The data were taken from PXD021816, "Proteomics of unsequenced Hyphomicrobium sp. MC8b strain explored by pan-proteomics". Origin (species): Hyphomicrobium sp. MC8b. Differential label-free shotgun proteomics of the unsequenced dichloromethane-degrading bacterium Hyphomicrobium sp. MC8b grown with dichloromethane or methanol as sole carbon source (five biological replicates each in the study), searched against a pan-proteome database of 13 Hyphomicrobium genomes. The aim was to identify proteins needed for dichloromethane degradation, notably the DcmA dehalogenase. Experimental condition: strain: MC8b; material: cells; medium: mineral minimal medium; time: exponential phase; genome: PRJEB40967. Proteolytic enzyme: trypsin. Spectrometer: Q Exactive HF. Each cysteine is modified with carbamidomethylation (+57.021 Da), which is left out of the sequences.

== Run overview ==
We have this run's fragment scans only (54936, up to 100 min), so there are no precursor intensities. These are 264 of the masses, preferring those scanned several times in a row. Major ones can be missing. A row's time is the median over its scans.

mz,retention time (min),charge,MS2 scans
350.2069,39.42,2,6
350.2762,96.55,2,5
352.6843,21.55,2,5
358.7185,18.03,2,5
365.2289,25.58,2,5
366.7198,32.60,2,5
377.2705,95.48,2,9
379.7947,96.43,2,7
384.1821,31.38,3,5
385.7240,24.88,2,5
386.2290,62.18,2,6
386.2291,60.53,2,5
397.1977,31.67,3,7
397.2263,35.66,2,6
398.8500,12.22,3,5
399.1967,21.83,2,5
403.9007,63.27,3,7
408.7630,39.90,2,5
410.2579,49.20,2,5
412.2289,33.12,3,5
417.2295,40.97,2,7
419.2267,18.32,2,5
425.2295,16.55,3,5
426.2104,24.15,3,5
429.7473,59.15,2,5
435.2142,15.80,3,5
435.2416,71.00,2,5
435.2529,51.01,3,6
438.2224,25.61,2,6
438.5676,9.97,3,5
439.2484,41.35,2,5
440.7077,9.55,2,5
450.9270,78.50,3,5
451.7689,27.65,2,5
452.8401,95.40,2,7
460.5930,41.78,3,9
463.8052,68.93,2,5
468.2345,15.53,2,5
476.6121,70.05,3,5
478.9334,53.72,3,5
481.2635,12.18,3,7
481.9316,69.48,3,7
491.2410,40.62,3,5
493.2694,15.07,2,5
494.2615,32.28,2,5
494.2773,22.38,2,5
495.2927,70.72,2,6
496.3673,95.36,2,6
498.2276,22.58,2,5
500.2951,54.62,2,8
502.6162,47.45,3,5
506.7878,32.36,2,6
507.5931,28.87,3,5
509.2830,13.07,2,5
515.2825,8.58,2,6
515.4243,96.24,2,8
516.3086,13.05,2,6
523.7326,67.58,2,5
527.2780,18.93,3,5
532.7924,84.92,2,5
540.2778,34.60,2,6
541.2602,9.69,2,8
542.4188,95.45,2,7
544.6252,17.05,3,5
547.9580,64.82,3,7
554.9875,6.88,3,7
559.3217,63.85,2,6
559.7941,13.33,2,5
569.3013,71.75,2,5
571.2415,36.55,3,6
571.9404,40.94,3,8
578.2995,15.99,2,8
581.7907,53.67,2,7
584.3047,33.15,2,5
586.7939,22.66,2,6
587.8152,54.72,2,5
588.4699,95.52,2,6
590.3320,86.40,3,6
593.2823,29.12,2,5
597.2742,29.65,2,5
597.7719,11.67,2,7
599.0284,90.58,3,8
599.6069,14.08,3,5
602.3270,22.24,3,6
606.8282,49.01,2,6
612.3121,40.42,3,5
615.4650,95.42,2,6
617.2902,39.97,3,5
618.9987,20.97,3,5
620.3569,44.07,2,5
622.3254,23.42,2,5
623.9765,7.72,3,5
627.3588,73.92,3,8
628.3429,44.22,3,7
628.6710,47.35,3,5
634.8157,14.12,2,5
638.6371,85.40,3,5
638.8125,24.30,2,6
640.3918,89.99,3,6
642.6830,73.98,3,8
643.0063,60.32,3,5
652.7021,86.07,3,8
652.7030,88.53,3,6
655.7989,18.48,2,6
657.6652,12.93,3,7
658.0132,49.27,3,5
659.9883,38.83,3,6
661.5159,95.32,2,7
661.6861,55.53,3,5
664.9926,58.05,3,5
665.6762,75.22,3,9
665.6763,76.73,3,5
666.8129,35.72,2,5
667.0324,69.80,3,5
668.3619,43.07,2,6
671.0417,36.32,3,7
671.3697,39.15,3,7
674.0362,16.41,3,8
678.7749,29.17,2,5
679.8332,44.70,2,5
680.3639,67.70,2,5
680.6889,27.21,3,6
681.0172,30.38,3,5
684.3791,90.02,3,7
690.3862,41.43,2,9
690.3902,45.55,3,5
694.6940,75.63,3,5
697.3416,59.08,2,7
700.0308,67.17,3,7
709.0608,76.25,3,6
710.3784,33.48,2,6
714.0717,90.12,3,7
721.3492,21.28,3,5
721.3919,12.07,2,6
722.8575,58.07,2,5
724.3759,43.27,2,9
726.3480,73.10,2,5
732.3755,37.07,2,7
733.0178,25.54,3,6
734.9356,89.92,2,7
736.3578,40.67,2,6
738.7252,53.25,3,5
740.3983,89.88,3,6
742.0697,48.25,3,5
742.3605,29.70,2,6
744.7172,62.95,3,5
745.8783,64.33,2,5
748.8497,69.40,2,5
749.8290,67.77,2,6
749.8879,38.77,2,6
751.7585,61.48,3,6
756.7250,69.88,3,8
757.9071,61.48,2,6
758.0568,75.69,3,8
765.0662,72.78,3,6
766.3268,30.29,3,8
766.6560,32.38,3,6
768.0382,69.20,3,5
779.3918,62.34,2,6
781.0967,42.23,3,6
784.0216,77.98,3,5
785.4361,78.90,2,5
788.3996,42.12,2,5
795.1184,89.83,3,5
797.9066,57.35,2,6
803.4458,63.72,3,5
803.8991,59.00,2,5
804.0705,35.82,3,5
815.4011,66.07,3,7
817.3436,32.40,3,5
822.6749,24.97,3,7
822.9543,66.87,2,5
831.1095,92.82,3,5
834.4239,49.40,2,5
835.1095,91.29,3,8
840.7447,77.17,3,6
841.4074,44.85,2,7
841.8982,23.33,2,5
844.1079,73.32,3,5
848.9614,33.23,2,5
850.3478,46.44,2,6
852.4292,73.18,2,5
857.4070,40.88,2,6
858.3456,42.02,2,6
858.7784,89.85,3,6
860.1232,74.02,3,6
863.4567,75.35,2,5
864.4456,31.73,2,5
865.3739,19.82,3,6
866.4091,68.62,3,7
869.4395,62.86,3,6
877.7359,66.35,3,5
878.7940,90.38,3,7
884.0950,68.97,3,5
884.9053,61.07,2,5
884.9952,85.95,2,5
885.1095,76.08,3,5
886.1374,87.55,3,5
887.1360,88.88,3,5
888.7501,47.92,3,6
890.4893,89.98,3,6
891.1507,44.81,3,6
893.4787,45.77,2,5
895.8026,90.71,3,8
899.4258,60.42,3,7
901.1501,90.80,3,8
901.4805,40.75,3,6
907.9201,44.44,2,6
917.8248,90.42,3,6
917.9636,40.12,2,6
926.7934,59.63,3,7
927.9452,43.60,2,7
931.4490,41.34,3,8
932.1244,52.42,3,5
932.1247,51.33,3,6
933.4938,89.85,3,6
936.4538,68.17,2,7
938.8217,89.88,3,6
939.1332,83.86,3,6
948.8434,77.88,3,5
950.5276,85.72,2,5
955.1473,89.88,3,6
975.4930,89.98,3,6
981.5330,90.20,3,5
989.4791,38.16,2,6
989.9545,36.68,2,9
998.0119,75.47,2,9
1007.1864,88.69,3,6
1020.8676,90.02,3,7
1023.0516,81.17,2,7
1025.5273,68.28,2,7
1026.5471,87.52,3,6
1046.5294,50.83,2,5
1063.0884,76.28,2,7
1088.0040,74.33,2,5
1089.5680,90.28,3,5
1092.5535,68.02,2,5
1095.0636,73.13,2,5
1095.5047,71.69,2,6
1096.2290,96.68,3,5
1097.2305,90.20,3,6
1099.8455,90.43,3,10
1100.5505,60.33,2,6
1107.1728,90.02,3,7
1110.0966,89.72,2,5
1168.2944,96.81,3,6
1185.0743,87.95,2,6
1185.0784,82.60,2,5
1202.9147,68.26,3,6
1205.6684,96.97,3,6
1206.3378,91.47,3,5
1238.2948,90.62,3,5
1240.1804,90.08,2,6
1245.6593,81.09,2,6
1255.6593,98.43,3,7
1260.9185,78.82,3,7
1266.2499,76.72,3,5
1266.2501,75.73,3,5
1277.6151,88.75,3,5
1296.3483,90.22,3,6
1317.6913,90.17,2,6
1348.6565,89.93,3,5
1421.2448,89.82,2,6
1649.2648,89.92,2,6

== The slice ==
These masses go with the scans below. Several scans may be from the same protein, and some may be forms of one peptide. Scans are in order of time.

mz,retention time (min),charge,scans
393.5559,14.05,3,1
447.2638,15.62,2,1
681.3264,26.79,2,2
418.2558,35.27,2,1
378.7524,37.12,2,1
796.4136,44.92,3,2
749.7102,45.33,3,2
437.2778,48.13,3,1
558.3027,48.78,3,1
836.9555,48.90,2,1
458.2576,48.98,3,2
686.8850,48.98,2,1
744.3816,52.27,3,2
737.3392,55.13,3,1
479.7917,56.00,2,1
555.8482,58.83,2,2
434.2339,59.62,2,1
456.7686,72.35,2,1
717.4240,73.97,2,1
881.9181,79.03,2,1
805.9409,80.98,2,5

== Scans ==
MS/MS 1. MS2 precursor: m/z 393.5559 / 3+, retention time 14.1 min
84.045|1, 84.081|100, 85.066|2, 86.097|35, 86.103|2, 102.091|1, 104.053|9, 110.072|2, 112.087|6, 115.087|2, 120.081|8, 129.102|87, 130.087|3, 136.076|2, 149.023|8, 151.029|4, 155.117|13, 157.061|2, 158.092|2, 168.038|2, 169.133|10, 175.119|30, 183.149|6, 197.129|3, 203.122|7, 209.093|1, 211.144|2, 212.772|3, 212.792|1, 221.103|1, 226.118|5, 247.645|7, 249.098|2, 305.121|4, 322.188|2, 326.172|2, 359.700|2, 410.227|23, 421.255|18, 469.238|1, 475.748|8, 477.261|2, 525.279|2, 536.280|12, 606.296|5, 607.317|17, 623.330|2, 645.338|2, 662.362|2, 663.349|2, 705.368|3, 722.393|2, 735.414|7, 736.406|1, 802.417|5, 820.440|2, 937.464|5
Ions assigned:
84.081,immonium K-NH3
86.097,immonium L/I
112.087,immonium R-NH3
120.081,immonium F
158.092,y1-NH3+
175.119,y1+
322.188,y2+
359.700,y6-NH3++
421.255,y3+
469.238,y8++
536.280,y4+
607.317,y5+
735.414,y6+
937.464,y8+
Likeliest peptide: IKSDKADVFR (0.99)

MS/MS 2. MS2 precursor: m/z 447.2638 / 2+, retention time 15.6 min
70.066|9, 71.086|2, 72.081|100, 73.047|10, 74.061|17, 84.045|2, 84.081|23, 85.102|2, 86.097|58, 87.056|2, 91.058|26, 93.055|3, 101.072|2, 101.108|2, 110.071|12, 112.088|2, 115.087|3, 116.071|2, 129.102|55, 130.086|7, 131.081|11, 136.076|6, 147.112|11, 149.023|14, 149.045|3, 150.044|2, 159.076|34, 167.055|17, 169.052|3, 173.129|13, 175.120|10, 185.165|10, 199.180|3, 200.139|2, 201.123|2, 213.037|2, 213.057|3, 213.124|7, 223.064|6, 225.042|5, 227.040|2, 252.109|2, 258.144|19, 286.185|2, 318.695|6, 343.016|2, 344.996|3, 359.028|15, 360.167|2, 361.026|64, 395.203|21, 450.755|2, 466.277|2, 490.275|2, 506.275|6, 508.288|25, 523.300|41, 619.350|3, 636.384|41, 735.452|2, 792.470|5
Ions assigned:
72.081,immonium V
74.061,a1+
84.081,immonium K-NH3
86.097,immonium L/I
101.108,immonium K
112.088,immonium R-NH3
129.102,y1-H2O+
130.086,y1-NH3+
131.081,a2+
136.076,immonium Y
147.112,y1+
159.076,b2+
258.144,b3+
286.185,y2-NH3+
318.695,y5++
466.277,y3+
490.275,LGYR internal
506.275,y4-NH3+
523.300,y4+
619.350,y5-NH3+
636.384,y5+
735.452,y6+
792.470,y7+
Likeliest peptide: TGVLGYRK (0.99)

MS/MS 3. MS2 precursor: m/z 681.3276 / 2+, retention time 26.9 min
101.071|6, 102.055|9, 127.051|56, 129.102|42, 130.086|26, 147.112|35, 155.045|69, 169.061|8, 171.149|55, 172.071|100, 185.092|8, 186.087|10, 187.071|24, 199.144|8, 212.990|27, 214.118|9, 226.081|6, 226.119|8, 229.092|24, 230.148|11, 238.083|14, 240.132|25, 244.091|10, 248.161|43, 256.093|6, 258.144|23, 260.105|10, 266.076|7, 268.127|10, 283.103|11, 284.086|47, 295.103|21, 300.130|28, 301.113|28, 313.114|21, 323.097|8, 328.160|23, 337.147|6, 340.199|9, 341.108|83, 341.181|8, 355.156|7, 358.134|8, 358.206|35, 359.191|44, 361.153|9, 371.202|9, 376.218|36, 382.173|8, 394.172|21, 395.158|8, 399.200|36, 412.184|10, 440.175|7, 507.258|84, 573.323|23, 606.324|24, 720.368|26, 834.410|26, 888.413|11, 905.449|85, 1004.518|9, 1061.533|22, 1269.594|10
Ions assigned:
101.071,immonium Q
102.055,immonium E
129.102,y1-H2O+
130.086,y1-NH3+
147.112,y1+
155.045,b2-NH3+
169.061,EG-H2O internal
172.071,b2+
186.087,AN internal
187.071,EG internal
214.118,NV internal
226.081,NE-H2O internal
229.092,NN internal
230.148,y2-H2O+
244.091,NE internal
248.161,y2+
260.105,MQ internal
283.103,b3-H2O+
284.086,b3-NH3+
300.130,ANN internal
301.113,b3+
328.160,NNV internal
341.108,b4-NH3+
358.134,b4+
358.206,y3-H2O+
359.191,y3-NH3+
361.153,MQT internal
376.218,y3+
399.200,VANN internal
440.175,b5-NH3+
507.258,y4+
606.324,y5+
720.368,y6+
834.410,y7+
888.413,y8-NH3+
905.449,y8+
1004.518,y9+
1061.533,y10+
Likeliest peptide: GNEGVANNVMQTK (0.99)

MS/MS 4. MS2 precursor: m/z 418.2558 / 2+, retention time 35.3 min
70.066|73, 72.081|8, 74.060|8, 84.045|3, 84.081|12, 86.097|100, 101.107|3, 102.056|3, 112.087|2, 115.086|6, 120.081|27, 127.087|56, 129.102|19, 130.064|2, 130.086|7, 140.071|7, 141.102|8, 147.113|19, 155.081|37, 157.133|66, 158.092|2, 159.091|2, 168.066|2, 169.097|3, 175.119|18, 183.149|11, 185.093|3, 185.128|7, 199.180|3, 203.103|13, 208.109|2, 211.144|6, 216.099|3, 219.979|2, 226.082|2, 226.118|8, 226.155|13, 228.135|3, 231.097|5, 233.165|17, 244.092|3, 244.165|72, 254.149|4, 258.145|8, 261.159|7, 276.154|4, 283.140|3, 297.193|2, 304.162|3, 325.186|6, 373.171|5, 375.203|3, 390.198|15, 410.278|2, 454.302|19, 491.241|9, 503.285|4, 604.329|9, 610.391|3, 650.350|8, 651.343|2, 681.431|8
Ions assigned: nothing assigned
Likeliest peptide: none found

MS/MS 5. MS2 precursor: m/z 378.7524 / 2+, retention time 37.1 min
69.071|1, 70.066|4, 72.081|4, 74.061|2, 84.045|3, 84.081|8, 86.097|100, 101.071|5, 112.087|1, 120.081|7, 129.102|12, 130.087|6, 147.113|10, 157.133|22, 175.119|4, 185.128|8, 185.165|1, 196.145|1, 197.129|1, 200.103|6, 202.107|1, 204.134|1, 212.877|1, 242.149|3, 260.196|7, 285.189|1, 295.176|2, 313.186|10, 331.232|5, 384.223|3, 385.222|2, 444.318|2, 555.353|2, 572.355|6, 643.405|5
Ions assigned:
84.045,immonium Q-NH3
84.081,immonium K-NH3
86.097,immonium L/I
101.071,immonium Q
129.102,y1-H2O+
130.087,y1-NH3+
147.113,y1+
157.133,a2+
185.128,b2+
200.103,AQ internal
242.149,QL internal
260.196,y2+
285.189,a3+
295.176,b3-H2O+
313.186,b3+
331.232,y3+
384.223,AQLA internal
444.318,y4+
555.353,y5-NH3+
643.405,y6+
Likeliest peptide: LAQLALK (0.99)

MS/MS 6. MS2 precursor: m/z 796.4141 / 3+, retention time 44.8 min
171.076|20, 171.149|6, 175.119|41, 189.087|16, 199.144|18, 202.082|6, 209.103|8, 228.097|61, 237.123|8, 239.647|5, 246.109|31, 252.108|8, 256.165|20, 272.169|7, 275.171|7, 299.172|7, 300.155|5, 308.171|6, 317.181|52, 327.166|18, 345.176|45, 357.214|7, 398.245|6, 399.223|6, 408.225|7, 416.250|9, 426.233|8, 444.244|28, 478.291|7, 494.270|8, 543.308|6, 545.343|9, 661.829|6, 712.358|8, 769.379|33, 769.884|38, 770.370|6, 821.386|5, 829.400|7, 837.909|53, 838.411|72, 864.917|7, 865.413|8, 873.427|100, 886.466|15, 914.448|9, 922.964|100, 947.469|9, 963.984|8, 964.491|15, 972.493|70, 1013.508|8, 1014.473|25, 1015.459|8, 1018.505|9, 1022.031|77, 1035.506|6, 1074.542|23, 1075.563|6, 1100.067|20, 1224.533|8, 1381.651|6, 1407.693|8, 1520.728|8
Ions assigned:
171.076,b2-H2O+
171.149,VV-CO internal
175.119,y1+
189.087,b2+
199.144,VV internal
209.103,AH internal
228.097,b3-H2O+
239.647,y3++
246.109,b3+
252.108,HN internal
256.165,GVV internal
308.171,VAH internal
317.181,a4+
327.166,b4-H2O+
345.176,b4+
357.214,TGVV internal
416.250,a5+
426.233,b5-H2O+
444.244,b5+
478.291,y3+
543.308,b6+
661.829,y12++
769.379,y14++
769.884,y14++ iso1
829.400,y15-NH3++
837.909,y15++
838.411,y15++ iso1
864.917,y16-NH3++
865.413,y16-NH3++ iso1
873.427,y16++
914.448,y17-NH3++
922.964,y17++
947.469,y8-NH3+
963.984,y18-NH3++
964.491,y8+
972.493,y18++
1013.508,y19-NH3++
1018.505,y9-NH3+
1022.031,y19++
1100.067,y21++
1520.728,y14-NH3+
Likeliest peptide: STGVVVVAHNTGMVAAQSAEFRR (0.99)

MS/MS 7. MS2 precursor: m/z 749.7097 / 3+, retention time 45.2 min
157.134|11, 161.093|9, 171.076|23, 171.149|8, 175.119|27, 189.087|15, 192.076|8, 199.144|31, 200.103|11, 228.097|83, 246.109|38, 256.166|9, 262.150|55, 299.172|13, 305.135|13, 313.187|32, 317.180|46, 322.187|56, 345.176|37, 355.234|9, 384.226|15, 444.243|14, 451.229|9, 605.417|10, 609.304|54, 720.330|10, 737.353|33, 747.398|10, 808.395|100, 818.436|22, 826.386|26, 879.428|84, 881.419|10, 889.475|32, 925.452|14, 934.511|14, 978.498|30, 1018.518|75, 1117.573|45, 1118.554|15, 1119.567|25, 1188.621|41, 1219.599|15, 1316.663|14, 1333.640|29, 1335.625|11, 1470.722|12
Against scan 6, this peptide measures about 140.11 Da lighter. Recurring here: scan 6's b2+, b3+, b4+, b5+ and y1+.
Ions assigned:
161.093,a2+
171.076,b2-H2O+
171.149,VV-CO internal
175.119,y1+
189.087,b2+
199.144,VV internal
200.103,AQ internal
228.097,b3-H2O+
246.109,b3+
256.166,GVV internal
317.180,a4+
322.187,y2+
345.176,b4+
355.234,GVVV internal
444.243,b5+
451.229,y3+
609.304,y5+
720.330,y6-NH3+
737.353,y6+
808.395,y7+
879.428,y8+
978.498,y9+
1118.554,y11-CH4SO+
1219.599,y12-CH4SO+
1333.640,y13-CH4SO+
Likeliest peptide: STGVVVVAHNTGM[+15.9949]VAAQSAEFR (0.99)

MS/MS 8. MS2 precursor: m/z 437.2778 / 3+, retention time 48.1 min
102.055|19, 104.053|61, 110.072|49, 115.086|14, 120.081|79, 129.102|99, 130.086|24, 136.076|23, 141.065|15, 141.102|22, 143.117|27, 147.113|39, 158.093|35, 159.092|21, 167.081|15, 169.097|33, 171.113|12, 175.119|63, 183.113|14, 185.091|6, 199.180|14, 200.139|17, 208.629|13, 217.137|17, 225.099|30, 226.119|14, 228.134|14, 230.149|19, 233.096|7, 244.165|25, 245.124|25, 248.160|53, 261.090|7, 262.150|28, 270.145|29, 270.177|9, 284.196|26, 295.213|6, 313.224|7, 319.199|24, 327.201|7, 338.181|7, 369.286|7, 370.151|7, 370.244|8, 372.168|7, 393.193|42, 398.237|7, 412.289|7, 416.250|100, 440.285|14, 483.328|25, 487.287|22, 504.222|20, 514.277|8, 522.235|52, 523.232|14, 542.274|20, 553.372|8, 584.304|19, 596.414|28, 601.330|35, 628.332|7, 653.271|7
Ions assigned:
129.102,y1-H2O+
130.086,y1-NH3+
147.113,y1+
183.113,b2-NH3+
200.139,b2+
208.629,y4++
230.149,y2-H2O+
248.160,y2+
270.145,PAT internal
284.196,IIG internal
295.213,b3-H2O+
313.224,b3+
319.199,y3+
398.237,y4-H2O+
412.289,KIIG internal
416.250,y4+
483.328,b5+
487.287,y5+
584.304,y6-NH3+
596.414,b6+
601.330,y6+
Likeliest peptide: AKIIGLLNAPATK (0.50) or AKLIGLLNAPATK (0.50)
Leucine and isoleucine cannot be told apart here.
Likely interfering peptide: ISHFGLMEMSR, charge 3, m/z 436.55; its peaks: y1+ 175.119, y2+ 262.150, b3+ 338.181, y3+ 393.193, y4+ 522.235, b5+ 542.274, y5+ 653.271

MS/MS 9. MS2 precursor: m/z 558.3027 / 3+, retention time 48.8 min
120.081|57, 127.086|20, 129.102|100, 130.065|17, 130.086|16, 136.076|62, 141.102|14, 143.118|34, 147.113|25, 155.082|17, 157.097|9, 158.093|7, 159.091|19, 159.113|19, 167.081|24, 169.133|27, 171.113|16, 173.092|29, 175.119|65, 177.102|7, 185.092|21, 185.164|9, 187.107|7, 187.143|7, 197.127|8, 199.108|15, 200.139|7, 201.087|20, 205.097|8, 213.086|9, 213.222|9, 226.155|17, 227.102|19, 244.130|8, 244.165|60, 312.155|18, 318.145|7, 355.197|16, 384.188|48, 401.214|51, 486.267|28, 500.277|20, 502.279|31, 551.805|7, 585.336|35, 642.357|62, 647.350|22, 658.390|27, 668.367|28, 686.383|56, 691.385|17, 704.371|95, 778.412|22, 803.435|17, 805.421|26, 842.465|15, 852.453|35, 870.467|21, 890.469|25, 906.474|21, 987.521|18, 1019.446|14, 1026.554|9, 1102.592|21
Ions assigned:
120.081,immonium F
127.086,b2-NH3++
129.102,VG-CO internal
157.097,VG internal
158.093,y1-NH3+
159.113,SV-CO internal
167.081,PS-H2O internal
169.133,VP-CO internal
171.113,TP-CO internal
175.119,y1+
177.102,GF-CO internal
185.092,PS internal
187.107,SV internal
197.127,VP internal
199.108,TP internal
205.097,GF internal
227.102,PE internal
244.130,SVG internal
384.188,y3-NH3+
401.214,y3+
486.267,b4+
500.277,y4+
585.336,b5+
647.350,y5+
658.390,a6+
668.367,b6-H2O+
686.383,b6+
704.371,y6+
803.435,y7+
852.453,b8-H2O+
870.467,b8+
890.469,y8+
987.521,y9+
1026.554,b10+
Likeliest peptide: RIESVTPSVGFVPER (0.90)

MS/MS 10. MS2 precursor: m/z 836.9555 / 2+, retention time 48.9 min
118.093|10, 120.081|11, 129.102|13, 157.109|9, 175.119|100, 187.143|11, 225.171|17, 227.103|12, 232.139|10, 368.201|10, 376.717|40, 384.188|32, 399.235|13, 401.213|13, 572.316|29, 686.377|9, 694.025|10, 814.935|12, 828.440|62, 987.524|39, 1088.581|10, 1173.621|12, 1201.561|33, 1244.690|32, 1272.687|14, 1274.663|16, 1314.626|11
The same neutral mass as scan 9, in a different charge state and at about the same time. Shared peaks include that scan's b6+, y1+, y3+ and y9+.
Ions assigned:
120.081,immonium F
157.109,y1-H2O+
175.119,y1+
227.103,PE internal
384.188,y3-NH3+
399.235,b3+
401.213,y3+
686.377,b6+
828.440,precursor-NH3++
987.524,y9+
1088.581,y10+
1173.621,b11+
1244.690,a12+
1272.687,b12+
1274.663,y12+
Likeliest peptide: RIESVTPSVGFVPER (0.90)

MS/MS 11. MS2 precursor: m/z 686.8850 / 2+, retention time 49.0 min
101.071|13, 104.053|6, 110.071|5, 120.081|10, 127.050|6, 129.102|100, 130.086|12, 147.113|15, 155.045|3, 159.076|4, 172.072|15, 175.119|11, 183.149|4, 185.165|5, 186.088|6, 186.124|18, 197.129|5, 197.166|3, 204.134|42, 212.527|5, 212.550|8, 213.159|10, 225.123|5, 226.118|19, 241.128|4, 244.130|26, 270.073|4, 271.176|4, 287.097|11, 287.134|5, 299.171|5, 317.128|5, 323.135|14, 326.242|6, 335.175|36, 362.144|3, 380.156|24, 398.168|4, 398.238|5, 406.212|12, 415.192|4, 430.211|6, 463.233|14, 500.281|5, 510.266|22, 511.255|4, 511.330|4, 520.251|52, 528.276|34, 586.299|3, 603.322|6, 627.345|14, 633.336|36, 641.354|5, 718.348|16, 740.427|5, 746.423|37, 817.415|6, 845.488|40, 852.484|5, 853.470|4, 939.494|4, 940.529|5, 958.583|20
Ions assigned:
104.053,immonium M
129.102,y1-H2O+
130.086,y1-NH3+
147.113,y1+
155.045,b2-NH3+
172.072,b2+
185.165,LV-CO internal
186.088,GGA internal
186.124,y2-H2O+
204.134,y2+
213.159,LV internal
244.130,DK internal
270.073,b3-NH3+
287.097,b3+
299.171,LGGA internal
317.128,GGAM internal
326.242,LVI internal
335.175,y3+
398.168,b4-NH3+
406.212,y4+
415.192,b4+
463.233,y5+
500.281,a5+
510.266,b5-H2O+
511.255,b5-NH3+
520.251,y6+
528.276,b5+
627.345,b6+
633.336,y7+
740.427,b7+
746.423,y8+
845.488,y9+
958.583,y10+
Likeliest peptide: GNDKLVILGGAMGK (0.99)

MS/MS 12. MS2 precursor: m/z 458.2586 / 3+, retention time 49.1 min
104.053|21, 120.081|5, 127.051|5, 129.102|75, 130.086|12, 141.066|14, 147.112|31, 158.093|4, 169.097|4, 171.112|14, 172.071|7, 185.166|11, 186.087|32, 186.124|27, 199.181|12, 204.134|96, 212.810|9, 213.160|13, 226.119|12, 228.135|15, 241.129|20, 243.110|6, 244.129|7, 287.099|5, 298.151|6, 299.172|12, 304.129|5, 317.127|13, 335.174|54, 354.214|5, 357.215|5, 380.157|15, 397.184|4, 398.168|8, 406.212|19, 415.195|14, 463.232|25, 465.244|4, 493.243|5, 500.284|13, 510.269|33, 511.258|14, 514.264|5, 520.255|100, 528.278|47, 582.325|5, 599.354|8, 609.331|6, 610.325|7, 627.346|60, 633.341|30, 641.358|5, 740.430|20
The same neutral mass as scan 11, at another charge and at about the same time. Shared peaks include scan 11's b7+, y1+, y2+, y3+, y4+, y5+, y6+ and y7+.
Ions assigned:
104.053,immonium M
129.102,y1-H2O+
130.086,y1-NH3+
147.112,y1+
171.112,LG internal
172.071,b2+
185.166,LV-CO internal
186.087,GGA internal
186.124,y2-H2O+
204.134,y2+
213.160,LV internal
228.135,LGG internal
244.129,DK internal
287.099,b3+
299.172,LGGA internal
317.127,GGAM internal
335.174,y3+
357.215,DKL internal
397.184,b4-H2O+
398.168,b4-NH3+
406.212,y4+
415.195,b4+
463.232,y5+
500.284,a5+
510.269,b5-H2O+
520.255,y6+
528.278,b5+
599.354,a6+
609.331,b6-H2O+
610.325,b6-NH3+
627.346,b6+
633.341,y7+
740.430,b7+
Likeliest peptide: GNDKLVILGGAMGK (0.99)

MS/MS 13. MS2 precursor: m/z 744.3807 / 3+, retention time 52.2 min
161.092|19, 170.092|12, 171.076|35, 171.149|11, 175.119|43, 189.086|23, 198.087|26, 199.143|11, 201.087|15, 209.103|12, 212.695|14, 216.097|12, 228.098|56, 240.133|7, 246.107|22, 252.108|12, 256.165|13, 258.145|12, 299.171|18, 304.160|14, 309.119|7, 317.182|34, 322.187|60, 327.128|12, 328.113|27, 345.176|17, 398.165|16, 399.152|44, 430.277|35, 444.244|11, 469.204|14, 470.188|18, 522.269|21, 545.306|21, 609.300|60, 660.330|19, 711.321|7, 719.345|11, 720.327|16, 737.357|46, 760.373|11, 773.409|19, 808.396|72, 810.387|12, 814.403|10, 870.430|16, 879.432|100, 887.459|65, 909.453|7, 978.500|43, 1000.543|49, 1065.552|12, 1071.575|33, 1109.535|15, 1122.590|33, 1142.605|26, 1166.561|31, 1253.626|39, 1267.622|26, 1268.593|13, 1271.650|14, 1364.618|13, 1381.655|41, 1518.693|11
Compared with scan 7, the neutral mass is about 15.99 Da lighter. Recurring here: that scan's b5+, y1+, y2+, y5+, y6+, y7+, y8+ and y9+.
Ions assigned:
161.092,a2+
171.076,b2-H2O+
171.149,VV-CO internal
175.119,y1+
189.086,b2+
198.087,NT-H2O internal
199.143,VV internal
201.087,AE internal
209.103,AH internal
216.097,NT internal
228.098,b3-H2O+
240.133,TGV-H2O internal
246.107,b3+
252.108,HN internal
256.165,GVV internal
258.145,TGV internal
317.182,a4+
322.187,y2+
345.176,b4+
444.244,b5+
522.269,y4+
609.300,y5+
719.345,y6-H2O+
720.327,y6-NH3+
737.357,y6+
808.396,y7+
879.432,y8+
978.500,y9+
1109.535,y10+
1122.590,b12+
1166.561,y11+
1253.626,b13+
1267.622,y12+
1364.618,y13-NH3+
1381.655,y13+
1518.693,y14+
Likeliest peptide: STGVVVVAHNTGMVAAQSAEFR (0.99)

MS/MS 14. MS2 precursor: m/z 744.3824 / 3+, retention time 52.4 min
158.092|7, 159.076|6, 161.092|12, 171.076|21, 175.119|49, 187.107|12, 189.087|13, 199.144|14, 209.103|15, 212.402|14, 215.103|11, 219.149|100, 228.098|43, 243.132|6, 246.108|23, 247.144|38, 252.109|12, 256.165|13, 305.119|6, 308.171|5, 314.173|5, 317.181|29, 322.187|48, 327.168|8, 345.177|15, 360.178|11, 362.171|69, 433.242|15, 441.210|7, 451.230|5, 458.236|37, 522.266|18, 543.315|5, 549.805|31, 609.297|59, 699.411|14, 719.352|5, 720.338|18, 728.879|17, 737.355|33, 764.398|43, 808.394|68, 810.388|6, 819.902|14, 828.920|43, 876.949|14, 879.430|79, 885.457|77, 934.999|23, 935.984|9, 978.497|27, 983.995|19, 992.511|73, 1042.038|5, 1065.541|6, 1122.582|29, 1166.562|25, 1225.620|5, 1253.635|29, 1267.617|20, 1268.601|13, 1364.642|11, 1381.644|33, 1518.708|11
Same precursor as scan 13 and at about the same time. The peaks in common include that scan's y6+, y7+, y8+, y9+, y11+, y12+, y13+ and y14+.
Ions assigned:
158.092,y1-NH3+
159.076,TG internal
161.092,a2+
171.076,b2-H2O+
175.119,y1+
189.087,b2+
199.144,VV internal
209.103,AH internal
228.098,b3-H2O+
246.108,b3+
252.109,HN internal
256.165,GVV internal
308.171,VAH internal
317.181,a4+
322.187,y2+
327.168,b4-H2O+
345.177,b4+
360.178,y6-H2O++
451.230,y3+
522.266,y4+
543.315,b6+
609.297,y5+
719.352,y6-H2O+
737.355,y6+
808.394,y7+
879.430,y8+
978.497,y9+
1122.582,b12+
1166.562,y11+
1253.635,b13+
1267.617,y12+
1381.644,y13+
1518.708,y14+
Likeliest peptide: STGVVVVAHNTGMVAAQSAEFR (0.99)

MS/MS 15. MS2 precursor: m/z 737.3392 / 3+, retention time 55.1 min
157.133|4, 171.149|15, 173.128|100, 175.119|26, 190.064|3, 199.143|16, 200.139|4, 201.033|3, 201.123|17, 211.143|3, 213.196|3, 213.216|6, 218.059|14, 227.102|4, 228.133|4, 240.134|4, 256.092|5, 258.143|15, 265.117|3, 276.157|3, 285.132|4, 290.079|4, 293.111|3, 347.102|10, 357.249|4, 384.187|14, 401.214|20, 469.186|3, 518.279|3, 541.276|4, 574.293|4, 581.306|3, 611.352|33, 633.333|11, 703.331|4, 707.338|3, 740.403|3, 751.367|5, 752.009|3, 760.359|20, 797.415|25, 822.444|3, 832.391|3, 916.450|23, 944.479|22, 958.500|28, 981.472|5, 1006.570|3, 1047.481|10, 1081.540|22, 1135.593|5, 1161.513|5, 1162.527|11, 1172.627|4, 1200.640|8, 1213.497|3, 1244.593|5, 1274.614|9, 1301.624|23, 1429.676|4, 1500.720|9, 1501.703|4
Ions assigned:
173.128,a2+
175.119,y1+
190.064,GC-CO internal
201.123,b2+
211.143,PI internal
218.059,GC internal
227.102,EP internal
240.134,b3-H2O+
258.143,b3+
265.117,EY-CO internal
285.132,HF internal
290.079,CE internal
293.111,EY internal
347.102,GCE internal
384.187,y3-NH3+
401.214,y3+
541.276,y9++
611.352,y5+
740.403,y6+
797.415,y7+
832.391,y14++
944.479,y8+
1081.540,y9+
1244.593,y10+
1301.624,y11+
1429.676,y12+
1500.720,y13+
Likeliest peptide: SIGCEYAQGYHFGEPIPER (0.99)

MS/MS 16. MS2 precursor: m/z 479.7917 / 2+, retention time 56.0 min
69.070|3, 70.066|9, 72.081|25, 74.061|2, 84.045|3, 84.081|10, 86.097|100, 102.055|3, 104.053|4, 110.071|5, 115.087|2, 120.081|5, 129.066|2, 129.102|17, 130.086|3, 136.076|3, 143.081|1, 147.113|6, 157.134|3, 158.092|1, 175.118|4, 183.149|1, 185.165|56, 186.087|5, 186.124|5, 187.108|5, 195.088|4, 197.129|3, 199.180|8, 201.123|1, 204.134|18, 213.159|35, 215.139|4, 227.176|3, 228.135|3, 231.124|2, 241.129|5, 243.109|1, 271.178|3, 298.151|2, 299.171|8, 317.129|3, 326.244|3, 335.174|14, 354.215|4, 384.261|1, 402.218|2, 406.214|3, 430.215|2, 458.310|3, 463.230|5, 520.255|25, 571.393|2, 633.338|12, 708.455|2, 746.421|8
Compared with scan 12, this peptide measures about 414.19 Da lighter. Shared peaks include scan 12's y1+, y2+, y3+, y4+, y5+, y6+ and y7+. Shifted by that mass: that scan's b6+ to 213.159 (b2+ here), b7+ to 326.244 (b3+ here).
Ions assigned:
72.081,immonium V
84.081,immonium K-NH3
86.097,immonium L/I
104.053,immonium M
129.066,GA internal
129.102,y1-H2O+
130.086,y1-NH3+
147.113,y1+
185.165,a2+
186.087,GGA internal
186.124,y2-H2O+
187.108,y2-NH3+
199.180,IL-CO internal
204.134,y2+
213.159,b2+
227.176,IL internal
228.135,LGG internal
299.171,LGGA internal
317.129,GGAM internal
326.244,b3+
335.174,y3+
406.214,y4+
463.230,y5+
520.255,y6+
633.338,y7+
746.421,y8+
Likeliest peptide: LVILGGAMGK (0.99)

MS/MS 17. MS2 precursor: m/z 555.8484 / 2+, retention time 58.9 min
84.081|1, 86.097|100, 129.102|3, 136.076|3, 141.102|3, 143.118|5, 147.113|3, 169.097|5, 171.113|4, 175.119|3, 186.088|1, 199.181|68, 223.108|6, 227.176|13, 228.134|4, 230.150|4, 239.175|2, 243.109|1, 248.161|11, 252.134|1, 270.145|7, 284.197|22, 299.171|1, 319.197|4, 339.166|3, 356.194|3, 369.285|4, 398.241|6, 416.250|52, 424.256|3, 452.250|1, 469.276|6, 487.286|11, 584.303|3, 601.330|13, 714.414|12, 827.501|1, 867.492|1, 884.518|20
Ions assigned:
84.081,immonium K-NH3
86.097,immonium L/I
129.102,y1-H2O+
141.102,AP-CO internal
143.118,IG-CO internal
147.113,y1+
169.097,AP internal
171.113,IG internal
186.088,NA internal
199.181,a2+
227.176,b2+
228.134,LN internal
230.150,y2-H2O+
248.161,y2+
252.134,PAT-H2O internal
270.145,PAT internal
284.197,b3+
299.171,LNA internal
319.197,y3+
398.241,y4-H2O+
416.250,y4+
469.276,y5-H2O+
487.286,y5+
584.303,y6-NH3+
601.330,y6+
714.414,y7+
827.501,y8+
867.492,y9-NH3+
884.518,y9+
Likeliest peptide: IIGLLNAPATK (0.50) or LIGLLNAPATK (0.50)
Leucine and isoleucine cannot be told apart here.

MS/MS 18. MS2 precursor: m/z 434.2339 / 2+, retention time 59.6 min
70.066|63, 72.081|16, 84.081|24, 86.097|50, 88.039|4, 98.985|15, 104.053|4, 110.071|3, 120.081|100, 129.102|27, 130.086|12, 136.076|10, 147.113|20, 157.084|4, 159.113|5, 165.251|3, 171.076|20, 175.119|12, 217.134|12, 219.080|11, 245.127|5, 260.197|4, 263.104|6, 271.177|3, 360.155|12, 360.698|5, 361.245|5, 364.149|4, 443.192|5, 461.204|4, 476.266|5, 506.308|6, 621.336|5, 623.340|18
Ions assigned:
70.066,immonium P
84.081,immonium K-NH3
86.097,immonium L/I
88.039,immonium D
120.081,immonium F
129.102,y1-H2O+
130.086,y1-NH3+
147.113,y1+
217.134,a2+
245.127,b2+
260.197,y2+
263.104,FD internal
360.155,PFD internal
360.698,y6++
361.245,y3+
364.149,FDT internal
461.204,PFDT internal
476.266,y4+
623.340,y5+
Likeliest peptide: FPFDTIK (0.99)

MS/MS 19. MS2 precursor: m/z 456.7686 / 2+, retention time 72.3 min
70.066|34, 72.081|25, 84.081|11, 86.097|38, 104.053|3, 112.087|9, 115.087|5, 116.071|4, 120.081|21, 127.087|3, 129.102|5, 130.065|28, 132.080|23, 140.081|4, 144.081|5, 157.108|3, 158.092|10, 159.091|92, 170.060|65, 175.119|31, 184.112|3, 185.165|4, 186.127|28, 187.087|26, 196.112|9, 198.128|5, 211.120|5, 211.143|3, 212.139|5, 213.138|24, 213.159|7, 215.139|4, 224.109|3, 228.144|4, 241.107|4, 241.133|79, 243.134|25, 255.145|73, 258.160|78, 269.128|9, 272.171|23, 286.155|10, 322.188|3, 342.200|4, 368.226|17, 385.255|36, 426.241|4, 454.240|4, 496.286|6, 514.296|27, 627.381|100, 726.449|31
Ions assigned:
70.066,immonium P
72.081,immonium V
86.097,immonium L/I
112.087,immonium R-NH3
157.108,y1-H2O+
158.092,y1-NH3+
159.091,immonium W
175.119,y1+
185.165,VL-CO internal
211.143,LP internal
213.159,VL internal
215.139,LE-CO internal
243.134,LE internal
255.145,y2-NH3+
258.160,a2+
272.171,y2+
286.155,b2+
342.200,VLE internal
368.226,y3-NH3+
385.255,y3+
496.286,y4-H2O+
514.296,y4+
627.381,y5+
726.449,y6+
Likeliest peptide: WVLELPR (0.99)

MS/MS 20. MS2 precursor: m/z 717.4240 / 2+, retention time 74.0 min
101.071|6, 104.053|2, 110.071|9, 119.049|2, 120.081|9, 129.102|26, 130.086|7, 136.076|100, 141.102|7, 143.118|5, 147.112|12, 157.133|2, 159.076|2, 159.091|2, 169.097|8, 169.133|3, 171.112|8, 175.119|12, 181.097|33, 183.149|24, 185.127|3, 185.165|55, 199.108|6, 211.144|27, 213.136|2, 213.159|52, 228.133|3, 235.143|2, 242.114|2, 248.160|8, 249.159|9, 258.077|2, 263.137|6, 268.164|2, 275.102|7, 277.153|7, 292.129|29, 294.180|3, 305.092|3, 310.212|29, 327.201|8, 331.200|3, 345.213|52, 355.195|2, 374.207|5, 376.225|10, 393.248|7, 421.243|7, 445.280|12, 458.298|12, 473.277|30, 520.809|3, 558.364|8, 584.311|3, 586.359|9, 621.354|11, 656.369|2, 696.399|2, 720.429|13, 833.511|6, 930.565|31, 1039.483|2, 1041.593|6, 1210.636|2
Ions assigned:
101.071,immonium Q
129.102,y1-H2O+
130.086,y1-NH3+
136.076,immonium Y
147.112,y1+
171.112,PT-CO internal
181.097,PT-H2O internal
183.149,PI-CO internal
185.165,a2+
199.108,PT internal
211.144,PI internal
213.159,b2+
235.143,VY-CO internal
248.160,y2+
249.159,LY-CO internal
263.137,VY internal
277.153,LY internal
292.129,YQ internal
310.212,PIV internal
327.201,y3-H2O+
345.213,y3+
374.207,YLP internal
376.225,b3+
458.298,y4+
473.277,PIVY internal
520.809,y9-H2O++
584.311,b5-NH3+
586.359,PIVYL internal
621.354,y5+
720.429,y6+
833.511,y7+
930.565,y8+
1041.593,y9-NH3+
Likeliest peptide: VLYQPIVYLPTK (0.99)

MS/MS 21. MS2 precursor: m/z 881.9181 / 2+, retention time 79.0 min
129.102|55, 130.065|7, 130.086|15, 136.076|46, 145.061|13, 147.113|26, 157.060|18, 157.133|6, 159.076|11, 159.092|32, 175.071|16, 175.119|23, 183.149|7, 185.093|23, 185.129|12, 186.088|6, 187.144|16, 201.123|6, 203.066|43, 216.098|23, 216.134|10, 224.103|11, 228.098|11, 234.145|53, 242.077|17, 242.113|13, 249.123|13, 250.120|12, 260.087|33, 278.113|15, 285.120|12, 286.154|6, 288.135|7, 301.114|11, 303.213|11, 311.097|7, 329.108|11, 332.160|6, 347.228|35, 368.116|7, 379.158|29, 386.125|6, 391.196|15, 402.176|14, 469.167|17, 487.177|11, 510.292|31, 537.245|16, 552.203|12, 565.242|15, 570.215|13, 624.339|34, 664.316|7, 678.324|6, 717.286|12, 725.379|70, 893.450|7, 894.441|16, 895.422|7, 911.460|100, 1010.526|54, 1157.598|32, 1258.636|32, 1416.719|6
Ions assigned:
129.102,y1-H2O+
130.086,y1-NH3+
136.076,immonium Y
145.061,GS internal
147.113,y1+
159.076,GT internal
159.092,immonium W
175.071,a2+
201.123,LS internal
203.066,b2+
216.098,TN internal
216.134,y2-H2O+
234.145,y2+
242.077,b3-H2O+
249.123,TF internal
250.120,NY-CO internal
260.087,b3+
278.113,NY internal
286.154,VW internal
288.135,WT internal
329.108,b4-H2O+
347.228,y3+
379.158,TNY internal
391.196,NYL internal
402.176,WTN internal
487.177,b6-H2O+
510.292,y4+
565.242,WTNY internal
624.339,y5+
725.379,y6+
893.450,y7-H2O+
894.441,y7-NH3+
911.460,y7+
1010.526,y8+
1157.598,y9+
1258.636,y10+
1416.719,y12+
Likeliest peptide: SDGSGTTFVWTNYLSK (0.99)

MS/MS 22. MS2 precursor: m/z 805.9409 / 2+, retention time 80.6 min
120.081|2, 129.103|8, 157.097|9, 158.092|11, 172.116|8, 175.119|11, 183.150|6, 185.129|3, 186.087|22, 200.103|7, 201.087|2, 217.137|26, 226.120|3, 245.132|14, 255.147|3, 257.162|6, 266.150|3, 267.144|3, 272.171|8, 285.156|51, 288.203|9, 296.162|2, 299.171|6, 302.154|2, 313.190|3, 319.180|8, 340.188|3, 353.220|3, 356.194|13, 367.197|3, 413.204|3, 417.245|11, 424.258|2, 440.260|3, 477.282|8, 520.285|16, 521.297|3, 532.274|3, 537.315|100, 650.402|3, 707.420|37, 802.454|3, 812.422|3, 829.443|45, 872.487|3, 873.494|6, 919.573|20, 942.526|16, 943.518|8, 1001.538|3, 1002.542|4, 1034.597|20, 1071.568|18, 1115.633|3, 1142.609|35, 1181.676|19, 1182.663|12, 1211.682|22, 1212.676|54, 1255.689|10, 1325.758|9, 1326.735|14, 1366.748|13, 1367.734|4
Ions assigned: nothing assigned
Likeliest peptide: no peptide assigned

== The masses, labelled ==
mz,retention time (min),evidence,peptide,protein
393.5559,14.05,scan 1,IKSDKADVFR,Diguanylate cyclase (GGDEF) domain-containing protein (A0A1I7NQE2)
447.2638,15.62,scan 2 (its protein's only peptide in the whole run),TGVLGYRK,Uncharacterized protein (N0BHK8) (rests on one peptide)
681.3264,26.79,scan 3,GNEGVANNVMQTK,Phosphate-binding protein PstS (N0B8X7)
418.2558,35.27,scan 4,unknown,-
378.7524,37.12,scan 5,LAQLALK,rplJ
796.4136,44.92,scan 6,STGVVVVAHNTGMVAAQSAEFRR,rplJ
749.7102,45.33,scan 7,STGVVVVAHNTGM[+15.9949]VAAQSAEFR,rplJ
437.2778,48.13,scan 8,AKIIGLLNAPATK (I or L uncertain),rplJ
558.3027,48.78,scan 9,RIESVTPSVGFVPER,Diguanylate cyclase (GGDEF) domain-containing protein (A0A1I7NQE2)
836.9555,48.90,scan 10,RIESVTPSVGFVPER,Diguanylate cyclase (GGDEF) domain-containing protein (A0A1I7NQE2)
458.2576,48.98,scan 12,GNDKLVILGGAMGK,rplJ
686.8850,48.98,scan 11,GNDKLVILGGAMGK,rplJ
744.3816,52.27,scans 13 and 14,STGVVVVAHNTGMVAAQSAEFR,rplJ
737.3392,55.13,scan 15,SIGCEYAQGYHFGEPIPER,a variant or close relative of Diguanylate cyclase (GGDEF) domain-containing protein (A0A1I7NQE2)
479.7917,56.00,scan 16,LVILGGAMGK,rplJ
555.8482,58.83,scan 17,IIGLLNAPATK (I or L uncertain),rplJ
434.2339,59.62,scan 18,FPFDTIK,Diguanylate cyclase (GGDEF) domain-containing protein (A0A1I7NQE2)
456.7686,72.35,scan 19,WVLELPR,Diguanylate cyclase (GGDEF) domain-containing protein (A0A1I7NQE2)
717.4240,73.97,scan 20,VLYQPIVYLPTK,Diguanylate cyclase (GGDEF) domain-containing protein (A0A1I7NQE2)
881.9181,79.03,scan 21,SDGSGTTFVWTNYLSK,Phosphate-binding protein PstS (N0B8X7)
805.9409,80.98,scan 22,unknown,-

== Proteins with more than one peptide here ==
- Scans 1, 9, 10, 15, 18, 19 and 20: 6 peptides of Diguanylate cyclase (GGDEF) domain-containing protein (SAMN04488557_2874, A0A1I7NQE2, Hyphomicrobium facile) or of its close relatives.
- Scans 3 and 21: 2 peptides of Phosphate-binding protein PstS (HYPDE_24023, N0B8X7, Hyphomicrobium denitrificans). These scans cover residues 158-173 and 198-210 of its 347 residues.
- Scans 5, 6, 7, 8, 11, 12, 13, 14, 16 and 17: 7 peptides of Large ribosomal subunit protein uL10 (rplJ, A0A1I7NCZ9, Hyphomicrobium facile). These scans cover residues 19-41, 57-63, 99-112 and 134-146 of its 173 residues.